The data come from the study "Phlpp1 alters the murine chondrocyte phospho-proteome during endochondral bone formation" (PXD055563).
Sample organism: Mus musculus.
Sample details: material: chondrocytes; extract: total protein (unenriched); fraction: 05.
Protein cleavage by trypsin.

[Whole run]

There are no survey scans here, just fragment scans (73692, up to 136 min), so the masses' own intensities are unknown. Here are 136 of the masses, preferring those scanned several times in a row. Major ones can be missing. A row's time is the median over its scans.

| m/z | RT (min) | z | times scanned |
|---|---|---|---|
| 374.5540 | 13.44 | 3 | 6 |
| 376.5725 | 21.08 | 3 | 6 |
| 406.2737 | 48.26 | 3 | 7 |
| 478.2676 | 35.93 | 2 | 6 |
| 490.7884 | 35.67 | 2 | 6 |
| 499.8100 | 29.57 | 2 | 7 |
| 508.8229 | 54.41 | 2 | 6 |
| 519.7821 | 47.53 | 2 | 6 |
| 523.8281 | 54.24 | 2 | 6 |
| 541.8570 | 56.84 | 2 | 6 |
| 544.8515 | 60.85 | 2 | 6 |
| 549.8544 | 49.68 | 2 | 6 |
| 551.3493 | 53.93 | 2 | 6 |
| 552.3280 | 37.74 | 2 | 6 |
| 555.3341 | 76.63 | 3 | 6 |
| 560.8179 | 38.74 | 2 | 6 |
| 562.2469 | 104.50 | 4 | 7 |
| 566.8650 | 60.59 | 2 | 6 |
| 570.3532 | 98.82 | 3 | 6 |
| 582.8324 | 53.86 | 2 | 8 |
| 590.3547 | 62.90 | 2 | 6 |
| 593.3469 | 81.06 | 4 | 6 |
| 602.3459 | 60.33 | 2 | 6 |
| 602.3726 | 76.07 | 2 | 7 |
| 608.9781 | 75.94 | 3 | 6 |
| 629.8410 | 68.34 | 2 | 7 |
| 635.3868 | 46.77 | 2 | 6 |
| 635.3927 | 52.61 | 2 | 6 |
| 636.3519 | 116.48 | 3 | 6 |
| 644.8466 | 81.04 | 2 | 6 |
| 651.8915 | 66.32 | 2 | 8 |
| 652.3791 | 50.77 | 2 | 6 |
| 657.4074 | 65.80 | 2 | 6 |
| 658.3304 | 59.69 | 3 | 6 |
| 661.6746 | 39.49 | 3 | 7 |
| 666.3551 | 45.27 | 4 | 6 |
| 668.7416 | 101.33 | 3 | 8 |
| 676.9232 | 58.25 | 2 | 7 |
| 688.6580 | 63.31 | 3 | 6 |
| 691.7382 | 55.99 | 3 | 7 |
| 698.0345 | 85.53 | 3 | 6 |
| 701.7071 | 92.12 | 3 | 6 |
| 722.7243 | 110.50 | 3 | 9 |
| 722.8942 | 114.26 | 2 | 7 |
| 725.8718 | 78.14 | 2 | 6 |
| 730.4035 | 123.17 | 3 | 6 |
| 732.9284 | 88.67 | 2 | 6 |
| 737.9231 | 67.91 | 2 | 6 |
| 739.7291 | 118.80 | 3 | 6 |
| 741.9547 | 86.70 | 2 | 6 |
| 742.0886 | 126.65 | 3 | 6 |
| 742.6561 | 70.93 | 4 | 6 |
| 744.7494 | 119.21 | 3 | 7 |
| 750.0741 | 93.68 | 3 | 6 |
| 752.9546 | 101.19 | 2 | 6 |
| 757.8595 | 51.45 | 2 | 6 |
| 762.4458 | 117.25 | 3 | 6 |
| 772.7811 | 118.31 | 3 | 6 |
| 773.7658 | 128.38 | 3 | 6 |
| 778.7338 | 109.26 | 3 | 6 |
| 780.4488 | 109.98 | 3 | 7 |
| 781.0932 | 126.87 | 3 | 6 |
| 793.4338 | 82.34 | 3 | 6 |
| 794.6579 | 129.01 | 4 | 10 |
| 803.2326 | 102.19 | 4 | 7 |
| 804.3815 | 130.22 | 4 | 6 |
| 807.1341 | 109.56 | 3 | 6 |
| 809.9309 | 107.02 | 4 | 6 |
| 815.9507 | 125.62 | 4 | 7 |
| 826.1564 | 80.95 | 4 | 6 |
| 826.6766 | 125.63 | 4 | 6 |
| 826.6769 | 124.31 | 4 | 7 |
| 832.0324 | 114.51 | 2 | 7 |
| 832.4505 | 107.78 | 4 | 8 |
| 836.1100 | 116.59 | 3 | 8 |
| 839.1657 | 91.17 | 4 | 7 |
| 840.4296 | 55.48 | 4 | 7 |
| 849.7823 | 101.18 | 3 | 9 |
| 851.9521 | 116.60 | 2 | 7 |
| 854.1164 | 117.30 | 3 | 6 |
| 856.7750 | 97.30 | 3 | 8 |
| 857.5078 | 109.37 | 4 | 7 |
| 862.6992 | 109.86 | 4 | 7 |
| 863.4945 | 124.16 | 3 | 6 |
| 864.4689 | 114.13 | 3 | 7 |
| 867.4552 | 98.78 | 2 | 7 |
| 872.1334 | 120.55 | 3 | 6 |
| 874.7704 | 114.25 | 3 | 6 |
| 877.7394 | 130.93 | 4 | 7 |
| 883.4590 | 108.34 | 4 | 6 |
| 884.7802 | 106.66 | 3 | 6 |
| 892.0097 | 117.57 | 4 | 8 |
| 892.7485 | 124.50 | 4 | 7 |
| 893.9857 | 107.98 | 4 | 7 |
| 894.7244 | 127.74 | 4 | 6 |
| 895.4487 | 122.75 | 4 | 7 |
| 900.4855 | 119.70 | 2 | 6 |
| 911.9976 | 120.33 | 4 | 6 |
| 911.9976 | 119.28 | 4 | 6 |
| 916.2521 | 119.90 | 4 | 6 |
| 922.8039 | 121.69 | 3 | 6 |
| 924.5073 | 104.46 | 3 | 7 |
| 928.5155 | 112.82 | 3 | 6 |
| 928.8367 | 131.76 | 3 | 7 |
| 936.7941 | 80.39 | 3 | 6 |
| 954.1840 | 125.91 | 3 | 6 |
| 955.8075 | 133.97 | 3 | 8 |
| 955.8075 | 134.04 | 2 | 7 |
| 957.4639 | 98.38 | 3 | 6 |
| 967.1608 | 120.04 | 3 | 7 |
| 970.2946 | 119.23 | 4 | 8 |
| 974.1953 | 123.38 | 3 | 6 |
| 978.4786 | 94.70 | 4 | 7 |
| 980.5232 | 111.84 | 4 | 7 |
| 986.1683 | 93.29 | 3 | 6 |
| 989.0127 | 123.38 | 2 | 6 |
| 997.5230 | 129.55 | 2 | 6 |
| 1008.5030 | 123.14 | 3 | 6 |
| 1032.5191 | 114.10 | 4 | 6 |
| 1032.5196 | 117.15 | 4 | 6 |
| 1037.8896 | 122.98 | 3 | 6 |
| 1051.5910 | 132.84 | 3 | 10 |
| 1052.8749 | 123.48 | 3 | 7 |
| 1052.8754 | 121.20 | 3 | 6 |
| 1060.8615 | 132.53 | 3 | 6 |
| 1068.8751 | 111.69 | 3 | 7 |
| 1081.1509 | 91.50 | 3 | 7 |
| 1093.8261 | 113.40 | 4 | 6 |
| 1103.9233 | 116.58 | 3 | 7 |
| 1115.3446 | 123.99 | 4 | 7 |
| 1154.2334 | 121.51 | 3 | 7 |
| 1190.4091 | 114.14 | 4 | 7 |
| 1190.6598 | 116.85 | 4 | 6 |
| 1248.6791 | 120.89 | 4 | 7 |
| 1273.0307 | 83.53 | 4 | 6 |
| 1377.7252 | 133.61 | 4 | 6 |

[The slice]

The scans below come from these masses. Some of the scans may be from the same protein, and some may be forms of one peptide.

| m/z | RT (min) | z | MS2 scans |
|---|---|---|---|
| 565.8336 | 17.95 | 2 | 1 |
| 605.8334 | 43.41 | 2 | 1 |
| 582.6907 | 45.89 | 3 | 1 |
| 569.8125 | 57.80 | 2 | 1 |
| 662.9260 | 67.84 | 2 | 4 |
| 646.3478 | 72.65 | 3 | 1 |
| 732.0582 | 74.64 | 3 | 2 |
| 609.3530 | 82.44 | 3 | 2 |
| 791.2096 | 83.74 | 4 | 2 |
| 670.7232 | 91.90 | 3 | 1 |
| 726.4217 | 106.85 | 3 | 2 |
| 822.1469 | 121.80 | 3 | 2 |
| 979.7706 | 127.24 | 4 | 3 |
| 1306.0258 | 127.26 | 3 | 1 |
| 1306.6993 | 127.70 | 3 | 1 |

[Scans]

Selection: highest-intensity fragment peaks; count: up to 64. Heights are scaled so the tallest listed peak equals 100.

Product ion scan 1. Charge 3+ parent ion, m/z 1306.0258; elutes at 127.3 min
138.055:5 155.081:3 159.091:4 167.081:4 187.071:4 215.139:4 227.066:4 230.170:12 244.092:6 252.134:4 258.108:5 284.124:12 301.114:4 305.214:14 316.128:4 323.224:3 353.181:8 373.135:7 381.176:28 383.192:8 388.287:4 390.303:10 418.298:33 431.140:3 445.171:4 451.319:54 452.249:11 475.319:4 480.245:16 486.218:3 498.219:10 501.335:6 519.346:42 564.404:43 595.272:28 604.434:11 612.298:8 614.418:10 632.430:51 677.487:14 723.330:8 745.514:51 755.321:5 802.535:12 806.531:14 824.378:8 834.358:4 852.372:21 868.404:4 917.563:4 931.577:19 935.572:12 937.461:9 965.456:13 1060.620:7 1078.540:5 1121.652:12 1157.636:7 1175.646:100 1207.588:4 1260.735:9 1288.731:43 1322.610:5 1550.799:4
Candidate peptides: {"[TMTpro]-LTIIGEEDLPPGEVDQELIEDGQWEEILK[TMTpro]": "very high"}
Source protein: 3'(2'),5'-bisphosphate nucleotidase 1 (Bpnt1, Q9Z0S1)
Fragment matches:
- 155.08: int PG
- 159.09: immonium W
- 187.07: int GE
- 215.14: int TI
- 244.09: int DQ
- 252.13: int PPG
- 258.11: int QE
- 284.12: int PGE
- 301.11: int DGQ
- 305.21: whole tag
- 316.13: int WE
- 373.14: int DQE
- 381.18: int PPGE
- 383.19: int PGEV
- 390.30: a1
- 418.30: b1
- 431.14: int GEED
- 445.17: int WEE
- 451.32: y1
- 480.25: int PPGEV
- 486.22: int DQEL
- 498.22: int PGEVD
- 501.34: b2-18
- 519.35: b2
- 564.40: y2
- 595.27: int PPGEVD
- 604.43: a3
- 614.42: b3-18
- 632.43: b3
- 677.49: y3
- 745.51: b4
- 802.54: b5
- 806.53: y4
- 917.56: y5-18
- 931.58: b6
- 935.57: y5
- 1060.62: b7
- 1121.65: y6
- 1157.64: b8-18
- 1175.65: b8
- 1260.74: a9
- 1288.73: b9
- 1550.80: y10

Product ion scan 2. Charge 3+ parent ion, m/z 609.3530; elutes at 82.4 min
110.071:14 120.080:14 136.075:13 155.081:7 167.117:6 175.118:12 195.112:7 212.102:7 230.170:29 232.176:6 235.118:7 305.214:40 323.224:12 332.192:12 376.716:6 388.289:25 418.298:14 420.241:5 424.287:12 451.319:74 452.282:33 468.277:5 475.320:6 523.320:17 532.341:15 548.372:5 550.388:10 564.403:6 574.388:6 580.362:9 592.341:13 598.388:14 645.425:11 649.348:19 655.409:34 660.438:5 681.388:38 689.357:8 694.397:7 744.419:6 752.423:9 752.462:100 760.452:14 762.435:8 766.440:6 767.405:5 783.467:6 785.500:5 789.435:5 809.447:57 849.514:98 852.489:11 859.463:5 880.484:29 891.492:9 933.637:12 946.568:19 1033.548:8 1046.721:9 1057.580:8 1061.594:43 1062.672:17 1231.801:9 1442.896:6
Candidate peptides: {"[TMTpro]-FASAAGAPPPGFK[TMTpro]": "very high"}
Source protein: Store-operated calcium entry-associated regulatory factor (Saraf, Q8R3Q0)
Fragment matches:
- 120.08: immonium F
- 155.08: int PG
- 167.12: int PP-28
- 195.11: int PP
- 305.21: whole tag
- 424.29: a1
- 451.32: y1
- 452.28: b1
- 523.32: b2
- 592.34: b3-18
- 598.39: y2
- 655.41: y3
- 681.39: b4
- 752.42: b5
- 752.46: y4
- 809.45: b6
- 849.51: y5
- 852.49: a7
- 880.48: b7
- 946.57: y6

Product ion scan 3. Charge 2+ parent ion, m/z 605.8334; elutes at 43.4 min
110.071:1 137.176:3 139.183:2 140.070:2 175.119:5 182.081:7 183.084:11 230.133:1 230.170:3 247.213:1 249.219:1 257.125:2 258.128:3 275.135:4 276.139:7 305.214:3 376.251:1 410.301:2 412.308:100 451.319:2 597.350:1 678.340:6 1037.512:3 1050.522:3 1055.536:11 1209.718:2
Candidate peptides: {"[TMTpro]-IDSSTVER": "high"}
Source protein: Ataxin-1 (Atxn1, P54254)
Fragment matches:
- 175.12: y1
- 305.21: whole tag
- 678.34: y6

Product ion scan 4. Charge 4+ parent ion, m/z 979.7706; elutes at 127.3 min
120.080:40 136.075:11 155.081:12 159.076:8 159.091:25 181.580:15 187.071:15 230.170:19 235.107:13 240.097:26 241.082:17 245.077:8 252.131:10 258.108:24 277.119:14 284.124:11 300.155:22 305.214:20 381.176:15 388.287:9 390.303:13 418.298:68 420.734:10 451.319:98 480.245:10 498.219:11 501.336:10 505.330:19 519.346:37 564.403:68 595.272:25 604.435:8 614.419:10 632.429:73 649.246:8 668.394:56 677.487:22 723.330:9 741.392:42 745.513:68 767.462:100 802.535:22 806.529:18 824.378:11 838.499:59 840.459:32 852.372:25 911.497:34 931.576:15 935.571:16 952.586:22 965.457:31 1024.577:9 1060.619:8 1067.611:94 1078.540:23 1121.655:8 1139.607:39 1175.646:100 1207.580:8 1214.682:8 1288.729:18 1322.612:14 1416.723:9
The same neutral mass as scan 1, at another charge and at about the same time. Shared peaks include scan 1's b8, b9, y1, y2, y3, y4, y5 and y6.
Candidate peptides: {"[TMTpro]-LTIIGEEDLPPGEVDQELIEDGQWEEILK[TMTpro]": "very high"}
Source protein: 3'(2'),5'-bisphosphate nucleotidase 1 (Bpnt1, Q9Z0S1)
Fragment matches:
- 155.08: int PG
- 159.08: int GE-28
- 159.09: immonium W
- 187.07: int GE
- 240.10: int QE-18
- 245.08: int ED
- 258.11: int QE
- 284.12: int PGE
- 300.16: int IGE
- 305.21: whole tag
- 381.18: int PPGE
- 390.30: a1
- 418.30: b1
- 451.32: y1
- 480.25: int PPGEV
- 498.22: int PGEVD
- 501.34: b2-18
- 519.35: b2
- 564.40: y2
- 595.27: int PPGEVD
- 604.44: a3
- 614.42: b3-18
- 632.43: b3
- 677.49: y3
- 745.51: b4
- 802.54: b5
- 806.53: y4
- 931.58: b6
- 935.57: y5
- 1060.62: b7
- 1121.66: y6
- 1175.65: b8
- 1288.73: b9

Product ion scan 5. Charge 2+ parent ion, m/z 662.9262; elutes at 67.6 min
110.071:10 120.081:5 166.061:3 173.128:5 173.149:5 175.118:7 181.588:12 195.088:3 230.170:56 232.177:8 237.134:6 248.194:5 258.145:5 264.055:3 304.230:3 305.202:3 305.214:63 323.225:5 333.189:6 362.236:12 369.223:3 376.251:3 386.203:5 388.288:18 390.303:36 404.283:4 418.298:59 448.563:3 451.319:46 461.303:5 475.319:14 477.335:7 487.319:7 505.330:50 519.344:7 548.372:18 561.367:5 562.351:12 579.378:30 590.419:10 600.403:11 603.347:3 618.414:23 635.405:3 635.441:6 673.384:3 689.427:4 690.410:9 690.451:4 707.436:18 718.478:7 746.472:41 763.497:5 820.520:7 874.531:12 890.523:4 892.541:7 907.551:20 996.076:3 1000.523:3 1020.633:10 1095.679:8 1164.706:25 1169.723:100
Candidate peptides: {"[TMTpro]-LSLANAK[TMTpro]": "low", "[TMTpro]-LSGALQK[TMTpro]": "very low"}
More than one peptide fits the precursor and some of the fragments.
Fragment matches (best match):
- 305.21: whole tag
- 386.20: int SLAN
- 390.30: a1
- 418.30: b1
- 451.32: y1
- 477.34: a2
- 487.32: b2-18
- 505.33: b2
- 590.42: a3
- 600.40: b3-18
- 618.41: b3
- 689.43: y4-18
- 690.41: y4-17
- 707.44: y4
- 820.52: y5
- 874.53: b6
- 890.52: y6-17
- 907.55: y6

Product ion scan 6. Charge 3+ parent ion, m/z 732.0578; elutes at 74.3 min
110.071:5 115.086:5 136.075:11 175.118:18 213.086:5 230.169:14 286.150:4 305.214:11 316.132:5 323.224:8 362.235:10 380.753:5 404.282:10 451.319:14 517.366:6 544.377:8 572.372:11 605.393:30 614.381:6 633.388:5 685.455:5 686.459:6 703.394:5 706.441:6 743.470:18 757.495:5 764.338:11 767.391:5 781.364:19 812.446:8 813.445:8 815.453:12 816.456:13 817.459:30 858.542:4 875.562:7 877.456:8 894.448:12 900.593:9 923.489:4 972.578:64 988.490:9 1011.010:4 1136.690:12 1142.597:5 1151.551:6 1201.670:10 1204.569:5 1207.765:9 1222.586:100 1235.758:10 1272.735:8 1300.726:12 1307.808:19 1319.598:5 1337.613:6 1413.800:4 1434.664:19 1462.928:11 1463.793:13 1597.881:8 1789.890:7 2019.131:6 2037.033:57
Candidate peptides: {"[TMTpro]-VLSRPN[Deamidated]AQELPSMYQR": "very high"}
Source protein: Prohibitin-2 (Phb2, O35129)
Fragment matches:
- 136.08: immonium Y
- 175.12: y1
- 213.09: int PN[Deamidated]
- 286.15: y2-17
- 305.21: whole tag
- 316.13: int PSM
- 380.75: b4(2+)
- 404.28: b1
- 517.37: b2
- 743.47: b4-17
- 764.34: y6-17
- 781.36: y6
- 894.45: y7
- 972.58: b6
- 1151.55: y9
- 1204.57: y10-18
- 1222.59: y10
- 1300.73: b9
- 1319.60: y11-18
- 1337.61: y11
- 1413.80: b10
- 1434.66: y12
- 1597.88: b12

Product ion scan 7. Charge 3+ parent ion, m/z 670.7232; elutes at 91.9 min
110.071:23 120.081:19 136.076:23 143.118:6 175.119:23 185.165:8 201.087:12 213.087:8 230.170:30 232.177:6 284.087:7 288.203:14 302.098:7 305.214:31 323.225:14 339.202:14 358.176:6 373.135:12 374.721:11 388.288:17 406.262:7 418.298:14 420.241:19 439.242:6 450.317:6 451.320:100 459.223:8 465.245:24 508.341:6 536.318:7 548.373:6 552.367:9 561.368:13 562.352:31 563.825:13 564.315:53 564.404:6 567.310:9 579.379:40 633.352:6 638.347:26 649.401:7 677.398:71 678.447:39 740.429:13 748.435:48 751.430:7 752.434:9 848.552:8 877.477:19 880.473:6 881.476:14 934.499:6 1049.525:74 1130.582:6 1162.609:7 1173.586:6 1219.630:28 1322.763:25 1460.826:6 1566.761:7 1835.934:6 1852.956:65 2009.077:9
Candidate peptides: {"[TMTpro]-C[Carbamidomethyl]VIAEGDLGIVQK[TMTpro]": "very high"}
Source protein: 3'(2'),5'-bisphosphate nucleotidase 1 (Bpnt1, Q9Z0S1)
Fragment matches:
- 201.09: int AE
- 284.09: int EGD-18
- 302.10: int EGD
- 305.21: whole tag
- 373.14: int AEGD
- 451.32: y1
- 465.25: b1
- 536.32: a2
- 561.37: y2-18
- 562.35: y2-17
- 564.32: b2
- 579.38: y2
- 649.40: a3
- 677.40: b3
- 678.45: y3
- 748.44: b4
- 848.55: y5
- 877.48: b5
- 934.50: b6
- 1049.53: b7
- 1162.61: b8
- 1219.63: b9

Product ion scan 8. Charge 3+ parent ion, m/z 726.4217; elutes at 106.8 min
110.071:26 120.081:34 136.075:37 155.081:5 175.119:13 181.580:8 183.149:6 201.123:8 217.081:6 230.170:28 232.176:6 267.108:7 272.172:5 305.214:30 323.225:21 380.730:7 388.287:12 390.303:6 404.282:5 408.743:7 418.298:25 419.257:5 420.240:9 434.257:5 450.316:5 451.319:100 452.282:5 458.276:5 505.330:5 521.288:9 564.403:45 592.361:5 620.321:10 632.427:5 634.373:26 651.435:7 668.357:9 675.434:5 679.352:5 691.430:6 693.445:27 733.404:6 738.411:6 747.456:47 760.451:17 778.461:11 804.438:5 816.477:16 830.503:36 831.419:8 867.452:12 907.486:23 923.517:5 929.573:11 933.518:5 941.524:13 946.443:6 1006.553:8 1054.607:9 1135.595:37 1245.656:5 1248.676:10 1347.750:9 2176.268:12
Candidate peptides: {"[TMTpro]-DTLLC[Carbamidomethyl]VEIVHELK[TMTpro]": "very high"}
Source protein: Cap-specific mRNA (nucleoside-2'-O-)-methyltransferase 1 (Cmtr1, Q9DBC3)
Fragment matches:
- 110.07: immonium H
- 267.11: int HE
- 305.21: whole tag
- 420.24: b1
- 451.32: y1
- 521.29: b2
- 564.40: y2
- 634.37: b3
- 675.43: y3-18
- 693.45: y3
- 747.46: b4
- 830.50: y4
- 907.49: b5
- 929.57: y5
- 1006.55: b6
- 1135.60: b7
- 1248.68: b8
- 1347.75: b9

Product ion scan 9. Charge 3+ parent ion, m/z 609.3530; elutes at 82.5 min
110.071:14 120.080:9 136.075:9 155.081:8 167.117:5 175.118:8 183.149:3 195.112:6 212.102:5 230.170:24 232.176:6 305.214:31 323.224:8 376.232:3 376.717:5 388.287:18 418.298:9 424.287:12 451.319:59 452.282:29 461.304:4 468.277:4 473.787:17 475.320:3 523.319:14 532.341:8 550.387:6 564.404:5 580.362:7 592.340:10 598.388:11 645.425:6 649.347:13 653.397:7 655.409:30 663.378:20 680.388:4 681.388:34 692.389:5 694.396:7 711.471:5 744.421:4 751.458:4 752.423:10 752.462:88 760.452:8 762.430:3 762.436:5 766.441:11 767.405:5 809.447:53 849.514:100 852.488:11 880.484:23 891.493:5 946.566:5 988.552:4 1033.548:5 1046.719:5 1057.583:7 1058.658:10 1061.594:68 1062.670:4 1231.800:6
The same precursor as scan 2 and at about the same time. Recurring here: that scan's b6, b7, y1, y2, y3, y4, y5 and y6.
Candidate peptides: {"[TMTpro]-FASAAGAPPPGFK[TMTpro]": "very high"}
Source protein: Store-operated calcium entry-associated regulatory factor (Saraf, Q8R3Q0)
Fragment matches:
- 120.08: immonium F
- 155.08: int PG
- 167.12: int PP-28
- 195.11: int PP
- 305.21: whole tag
- 424.29: a1
- 451.32: y1
- 452.28: b1
- 473.79: y6(2+)
- 523.32: b2
- 592.34: b3-18
- 598.39: y2
- 653.40: a4
- 655.41: y3
- 663.38: b4-18
- 681.39: b4
- 752.42: b5
- 752.46: y4
- 809.45: b6
- 849.51: y5
- 852.49: a7
- 880.48: b7
- 946.57: y6

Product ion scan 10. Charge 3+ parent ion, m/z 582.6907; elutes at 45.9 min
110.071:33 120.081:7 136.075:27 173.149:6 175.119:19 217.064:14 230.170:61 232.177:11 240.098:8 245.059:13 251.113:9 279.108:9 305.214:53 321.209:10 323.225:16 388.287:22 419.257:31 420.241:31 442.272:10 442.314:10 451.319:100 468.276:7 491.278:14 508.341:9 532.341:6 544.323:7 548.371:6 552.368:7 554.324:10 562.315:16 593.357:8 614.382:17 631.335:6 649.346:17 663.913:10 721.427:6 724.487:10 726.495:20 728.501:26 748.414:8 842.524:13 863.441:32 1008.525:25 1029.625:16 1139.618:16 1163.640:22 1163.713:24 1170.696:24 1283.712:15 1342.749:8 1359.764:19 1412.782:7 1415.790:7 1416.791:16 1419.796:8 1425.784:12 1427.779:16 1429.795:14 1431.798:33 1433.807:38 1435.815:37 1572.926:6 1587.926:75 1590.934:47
Candidate peptides: {"[TMTpro]-QESVDK[TMTpro]K[TMTpro]": "very high"}
Source protein: Sentrin-specific protease 1 (Senp1, P59110)
Fragment matches:
- 305.21: whole tag
- 442.31: y2(2+)
- 451.32: y1
- 562.32: b2
- 631.34: b3-18
- 649.35: b3
- 748.41: b4
- 863.44: b5

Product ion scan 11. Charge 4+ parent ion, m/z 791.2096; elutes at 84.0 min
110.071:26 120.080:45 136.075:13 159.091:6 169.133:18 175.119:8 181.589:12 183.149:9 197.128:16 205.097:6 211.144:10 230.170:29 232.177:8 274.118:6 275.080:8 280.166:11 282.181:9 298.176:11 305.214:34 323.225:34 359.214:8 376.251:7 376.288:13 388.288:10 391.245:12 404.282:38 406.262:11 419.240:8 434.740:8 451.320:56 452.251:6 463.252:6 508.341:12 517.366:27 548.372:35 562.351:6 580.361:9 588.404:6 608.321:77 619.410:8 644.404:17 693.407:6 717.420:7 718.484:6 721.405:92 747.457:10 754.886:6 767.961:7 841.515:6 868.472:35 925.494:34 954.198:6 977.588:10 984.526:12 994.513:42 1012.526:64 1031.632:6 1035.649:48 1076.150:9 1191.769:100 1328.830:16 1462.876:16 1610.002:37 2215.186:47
Candidate peptides: {"[TMTpro]-TSDIFGSPVTATAPLAHPNK[TMTpro]PK[TMTpro]": "very high"}
Source protein: Jupiter microtubule associated homolog 2 (Jpt2, Q6PGH2)
Fragment matches:
- 110.07: immonium H
- 120.08: immonium F
- 169.13: int PV-28
- 183.15: int PL-28
- 197.13: int PV
- 205.10: int FG
- 211.14: int PL
- 280.17: int PVT-18
- 282.18: int APL
- 298.18: int PVT
- 305.21: whole tag
- 406.26: b1
- 419.24: int PLAH
- 451.32: y1
- 548.37: y2
- 608.32: b3
- 644.40: int PNK[TMTpro]
- 693.41: a4
- 721.41: b4
- 868.47: b5
- 925.49: b6
- 977.59: y13(2+)
- 984.53: a7
- 994.51: b7-18
- 1012.53: b7
- 1191.77: y5
- 1328.83: y6
- 1610.00: y9

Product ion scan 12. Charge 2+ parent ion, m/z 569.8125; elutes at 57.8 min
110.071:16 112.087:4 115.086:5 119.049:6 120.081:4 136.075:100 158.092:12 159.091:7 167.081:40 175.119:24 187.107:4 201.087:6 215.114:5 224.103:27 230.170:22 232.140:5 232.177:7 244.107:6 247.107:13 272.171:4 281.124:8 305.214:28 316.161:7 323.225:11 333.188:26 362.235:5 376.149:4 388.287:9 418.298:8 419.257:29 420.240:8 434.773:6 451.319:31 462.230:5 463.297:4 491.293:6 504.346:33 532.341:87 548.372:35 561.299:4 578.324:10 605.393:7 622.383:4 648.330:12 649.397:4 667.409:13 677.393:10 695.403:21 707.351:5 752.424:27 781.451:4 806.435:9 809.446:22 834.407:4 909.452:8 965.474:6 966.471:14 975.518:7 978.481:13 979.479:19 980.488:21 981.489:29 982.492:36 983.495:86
Candidate peptides: {"[TMTpro]-WSVETGR": "high"}
Source protein: U3 small nucleolar RNA-interacting protein 2 (Rrp9, Q91WM3)
Fragment matches:
- 112.09: immonium R-17
- 158.09: y1-17
- 159.09: immonium W
- 175.12: y1
- 215.11: y2-17
- 232.14: y2
- 305.21: whole tag
- 316.16: y3-17
- 333.19: y3
- 462.23: y4
- 463.30: a1
- 491.29: b1
- 561.30: y5
- 578.32: b2
- 648.33: y6
- 649.40: a3
- 677.39: b3
- 806.44: b4

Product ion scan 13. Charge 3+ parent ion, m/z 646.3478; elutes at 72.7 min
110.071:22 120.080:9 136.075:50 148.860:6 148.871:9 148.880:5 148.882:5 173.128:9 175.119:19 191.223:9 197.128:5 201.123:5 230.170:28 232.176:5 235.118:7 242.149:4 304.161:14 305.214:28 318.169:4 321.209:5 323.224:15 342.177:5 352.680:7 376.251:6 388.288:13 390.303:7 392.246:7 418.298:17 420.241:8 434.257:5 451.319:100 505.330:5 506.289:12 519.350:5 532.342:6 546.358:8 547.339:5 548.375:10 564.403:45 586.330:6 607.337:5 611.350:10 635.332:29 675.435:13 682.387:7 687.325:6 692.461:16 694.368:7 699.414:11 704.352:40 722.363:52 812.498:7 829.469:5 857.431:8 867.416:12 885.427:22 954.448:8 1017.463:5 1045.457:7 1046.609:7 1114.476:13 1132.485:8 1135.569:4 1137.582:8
Candidate peptides: {"[TMTpro]-SNESYC[Carbamidomethyl]SLQIK[TMTpro]": "very high"}
Source protein: Cap-specific mRNA (nucleoside-2'-O-)-methyltransferase 1 (Cmtr1, Q9DBC3)
Fragment matches:
- 136.08: immonium Y
- 173.13: int SL-28
- 201.12: int SL
- 242.15: int LQ
- 305.21: whole tag
- 392.25: b1
- 451.32: y1
- 506.29: b2
- 564.40: y2
- 607.34: a3
- 635.33: b3
- 675.44: y3-17
- 692.46: y3
- 694.37: a4
- 704.35: b4-18
- 722.36: b4
- 857.43: a5
- 867.42: b5-18
- 885.43: b5
- 1017.46: a6
- 1045.46: b6
- 1114.48: b7-18
- 1132.49: b7
Probable co-eluting peptide: [TMTpro]-LQM[Oxidation]EAPHIIVGTPGR (3+, m/z 647.03): y1 175.12, b2 546.36, y6 586.33, y7 699.41, y8 812.50, y10 1046.61

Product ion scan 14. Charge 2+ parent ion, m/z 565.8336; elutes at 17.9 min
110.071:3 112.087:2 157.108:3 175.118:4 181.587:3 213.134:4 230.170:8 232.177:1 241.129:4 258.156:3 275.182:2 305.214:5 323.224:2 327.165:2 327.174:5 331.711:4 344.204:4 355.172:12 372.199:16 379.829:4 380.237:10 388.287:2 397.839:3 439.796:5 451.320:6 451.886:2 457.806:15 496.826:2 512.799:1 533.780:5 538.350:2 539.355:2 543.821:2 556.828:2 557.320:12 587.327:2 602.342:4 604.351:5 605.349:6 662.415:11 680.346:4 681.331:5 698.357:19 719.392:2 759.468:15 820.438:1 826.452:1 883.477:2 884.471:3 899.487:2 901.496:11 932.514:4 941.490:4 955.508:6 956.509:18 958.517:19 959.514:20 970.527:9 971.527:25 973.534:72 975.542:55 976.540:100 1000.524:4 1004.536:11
Candidate peptides: {"RTNPPGGK[TMTpro]": "high"}
Source protein: Jupiter microtubule associated homolog 2 (Jpt2, Q6PGH2)
Fragment matches:
- 112.09: immonium R-17
- 241.13: b2-17
- 258.16: b2
- 305.21: whole tag
- 331.71: y4(2+)
- 344.20: a3
- 355.17: b3-17
- 372.20: b3
- 380.24: y5(2+)
- 451.32: y1
- 556.83: precursor-18(2+)
- 557.32: precursor-17(2+)
- 662.42: y4
- 680.35: b7
- 759.47: y5

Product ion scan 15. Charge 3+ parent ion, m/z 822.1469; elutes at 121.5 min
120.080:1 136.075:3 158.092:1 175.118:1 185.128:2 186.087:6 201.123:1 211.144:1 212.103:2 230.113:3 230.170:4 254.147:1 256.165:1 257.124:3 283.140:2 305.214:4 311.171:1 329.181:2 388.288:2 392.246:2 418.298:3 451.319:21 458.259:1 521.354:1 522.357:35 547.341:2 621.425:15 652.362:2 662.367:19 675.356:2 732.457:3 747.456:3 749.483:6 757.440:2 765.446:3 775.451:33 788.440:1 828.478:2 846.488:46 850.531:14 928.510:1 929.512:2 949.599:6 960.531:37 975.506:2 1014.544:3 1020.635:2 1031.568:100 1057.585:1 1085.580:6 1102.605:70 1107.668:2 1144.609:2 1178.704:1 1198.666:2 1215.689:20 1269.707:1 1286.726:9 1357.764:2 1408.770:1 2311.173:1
Candidate peptides: {"[TMTpro]-LEDIANAALAASAVTQVAK[TMTpro]": "very high"}
Source protein: Sec1 family domain-containing protein 1 (Scfd1, Q8BRF7)
Fragment matches:
- 158.09: int AN-28
- 185.13: int IA
- 186.09: int AN
- 201.12: int VT
- 212.10: int TQ-18
- 230.11: int TQ
- 256.17: int AAL
- 257.12: int ANA
- 305.21: whole tag
- 311.17: int VTQ-18
- 329.18: int VTQ
- 418.30: b1
- 451.32: y1
- 522.36: y2
- 547.34: b2
- 621.43: y3
- 662.37: b3
- 732.46: y4-17
- 747.46: a4
- 749.48: y4
- 757.44: b4-18
- 775.45: b4
- 828.48: b5-18
- 846.49: b5
- 850.53: y5
- 949.60: y6
- 960.53: b6
- 1014.54: b7-17
- 1020.64: y7
- 1031.57: b7
- 1085.58: b8-17
- 1102.61: b8
- 1107.67: y8
- 1178.70: y9
- 1198.67: b9-17
- 1215.69: b9
- 1269.71: b10-17
- 1286.73: b10
- 1357.76: b11

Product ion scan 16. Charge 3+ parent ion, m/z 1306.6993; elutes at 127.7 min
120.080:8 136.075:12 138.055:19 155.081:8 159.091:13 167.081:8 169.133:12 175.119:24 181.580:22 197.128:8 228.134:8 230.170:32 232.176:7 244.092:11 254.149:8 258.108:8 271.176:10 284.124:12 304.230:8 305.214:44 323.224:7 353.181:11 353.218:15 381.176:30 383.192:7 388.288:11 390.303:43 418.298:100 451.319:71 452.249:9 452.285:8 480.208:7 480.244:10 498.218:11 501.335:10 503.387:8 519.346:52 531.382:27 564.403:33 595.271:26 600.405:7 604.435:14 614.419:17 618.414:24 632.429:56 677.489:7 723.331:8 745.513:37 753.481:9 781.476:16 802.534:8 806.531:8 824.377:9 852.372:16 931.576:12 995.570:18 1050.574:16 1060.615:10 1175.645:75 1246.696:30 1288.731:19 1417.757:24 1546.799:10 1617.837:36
Candidate peptides: {"[TMTpro]-LTIIGEEDLPPGEVDQELIEDGQWEEILK[TMTpro] via the M+2 peak": "high"}
Source protein: 3'(2'),5'-bisphosphate nucleotidase 1 (Bpnt1, Q9Z0S1)
Fragment matches:
- 155.08: int PG
- 159.09: immonium W
- 244.09: int DQ
- 258.11: int QE
- 284.12: int PGE
- 305.21: whole tag
- 381.18: int PPGE
- 383.19: int PGEV
- 390.30: a1
- 418.30: b1
- 451.32: y1
- 480.24: int PPGEV
- 498.22: int PGEVD
- 501.34: b2-18
- 519.35: b2
- 564.40: y2
- 595.27: int PPGEVD
- 604.44: a3
- 614.42: b3-18
- 632.43: b3
- 677.49: y3
- 745.51: b4
- 802.53: b5
- 806.53: y4
- 931.58: b6
- 1060.62: b7
- 1175.65: b8
- 1288.73: b9

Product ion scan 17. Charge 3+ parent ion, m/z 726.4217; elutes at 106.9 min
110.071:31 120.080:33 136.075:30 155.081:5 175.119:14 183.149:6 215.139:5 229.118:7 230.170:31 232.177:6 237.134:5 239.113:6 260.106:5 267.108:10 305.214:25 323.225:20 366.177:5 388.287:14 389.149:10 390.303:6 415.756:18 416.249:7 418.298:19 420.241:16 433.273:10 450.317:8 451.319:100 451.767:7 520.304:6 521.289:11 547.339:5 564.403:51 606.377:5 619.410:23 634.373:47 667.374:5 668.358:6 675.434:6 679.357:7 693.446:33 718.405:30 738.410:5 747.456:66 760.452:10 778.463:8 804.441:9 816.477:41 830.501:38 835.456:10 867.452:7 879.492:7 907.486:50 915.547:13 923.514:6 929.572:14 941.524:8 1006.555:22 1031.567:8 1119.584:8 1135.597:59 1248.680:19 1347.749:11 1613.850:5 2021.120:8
Same precursor as scan 8 and at about the same time. The peaks in common include that scan's b7, b8, b9, y1, y2, y3, y4 and y5.
Candidate peptides: {"[TMTpro]-DTLLC[Carbamidomethyl]VEIVHELK[TMTpro]": "very high"}
Source protein: Cap-specific mRNA (nucleoside-2'-O-)-methyltransferase 1 (Cmtr1, Q9DBC3)
Fragment matches:
- 110.07: immonium H
- 215.14: int TL
- 229.12: int VE
- 237.13: int VH
- 239.11: int HE-28
- 260.11: int C[Carbamidomethyl]V
- 267.11: int HE
- 305.21: whole tag
- 366.18: int VHE
- 389.15: int C[Carbamidomethyl]VE
- 415.76: y4(2+)
- 420.24: b1
- 451.32: y1
- 521.29: b2
- 564.40: y2
- 606.38: a3
- 634.37: b3
- 675.43: y3-18
- 693.45: y3
- 747.46: b4
- 830.50: y4
- 879.49: a5
- 907.49: b5
- 929.57: y5
- 1006.56: b6
- 1135.60: b7
- 1248.68: b8
- 1347.75: b9
- 1613.85: b11

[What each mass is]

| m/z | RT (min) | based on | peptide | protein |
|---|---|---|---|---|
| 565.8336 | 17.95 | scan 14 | RTNPPGGK[TMTpro] | Jpt2 |
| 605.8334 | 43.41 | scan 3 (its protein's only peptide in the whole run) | [TMTpro]-IDSSTVER | Atxn1 (rests on one peptide) |
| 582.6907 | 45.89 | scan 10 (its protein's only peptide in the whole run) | [TMTpro]-QESVDK[TMTpro]K[TMTpro] | Senp1 (rests on one peptide) |
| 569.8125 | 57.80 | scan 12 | [TMTpro]-WSVETGR | Rrp9 |
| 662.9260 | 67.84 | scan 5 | [TMTpro]-LSLANAK[TMTpro] (only a guess) | - |
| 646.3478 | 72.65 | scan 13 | [TMTpro]-SNESYC[Carbamidomethyl]SLQIK[TMTpro] | Cmtr1 |
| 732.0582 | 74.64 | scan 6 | [TMTpro]-VLSRPN[Deamidated]AQELPSMYQR | Phb2 |
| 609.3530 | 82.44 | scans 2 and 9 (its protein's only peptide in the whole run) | [TMTpro]-FASAAGAPPPGFK[TMTpro] | Saraf (rests on one peptide) |
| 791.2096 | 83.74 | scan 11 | [TMTpro]-TSDIFGSPVTATAPLAHPNK[TMTpro]PK[TMTpro] | Jpt2 |
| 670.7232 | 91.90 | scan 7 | [TMTpro]-C[Carbamidomethyl]VIAEGDLGIVQK[TMTpro] | Bpnt1 |
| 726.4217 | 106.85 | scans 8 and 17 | [TMTpro]-DTLLC[Carbamidomethyl]VEIVHELK[TMTpro] | Cmtr1 |
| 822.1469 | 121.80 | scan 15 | [TMTpro]-LEDIANAALAASAVTQVAK[TMTpro] | Scfd1 |
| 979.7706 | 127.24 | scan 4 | [TMTpro]-LTIIGEEDLPPGEVDQELIEDGQWEEILK[TMTpro] | Bpnt1 |
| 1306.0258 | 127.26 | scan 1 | [TMTpro]-LTIIGEEDLPPGEVDQELIEDGQWEEILK[TMTpro] | Bpnt1 |
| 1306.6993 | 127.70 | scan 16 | [TMTpro]-LTIIGEEDLPPGEVDQELIEDGQWEEILK[TMTpro] via the M+2 peak | Bpnt1 |

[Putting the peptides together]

- Scans 1, 4, 7 and 16: 2 peptides of 3'(2'),5'-bisphosphate nucleotidase 1 (Bpnt1, Q9Z0S1). These scans cover residues 28-40 and 69-97 of its 308 residues.
- Scans 8, 13 and 17: 2 peptides of Cap-specific mRNA (nucleoside-2'-O-)-methyltransferase 1 (Cmtr1, Q9DBC3). These scans cover residues 498-508 and 633-645 of its 837 residues.
- Scans 11 and 14: 2 peptides of Jupiter microtubule associated homolog 2 (Jpt2, Q6PGH2). These scans cover residues 60-67 and 91-112 of its 190 residues.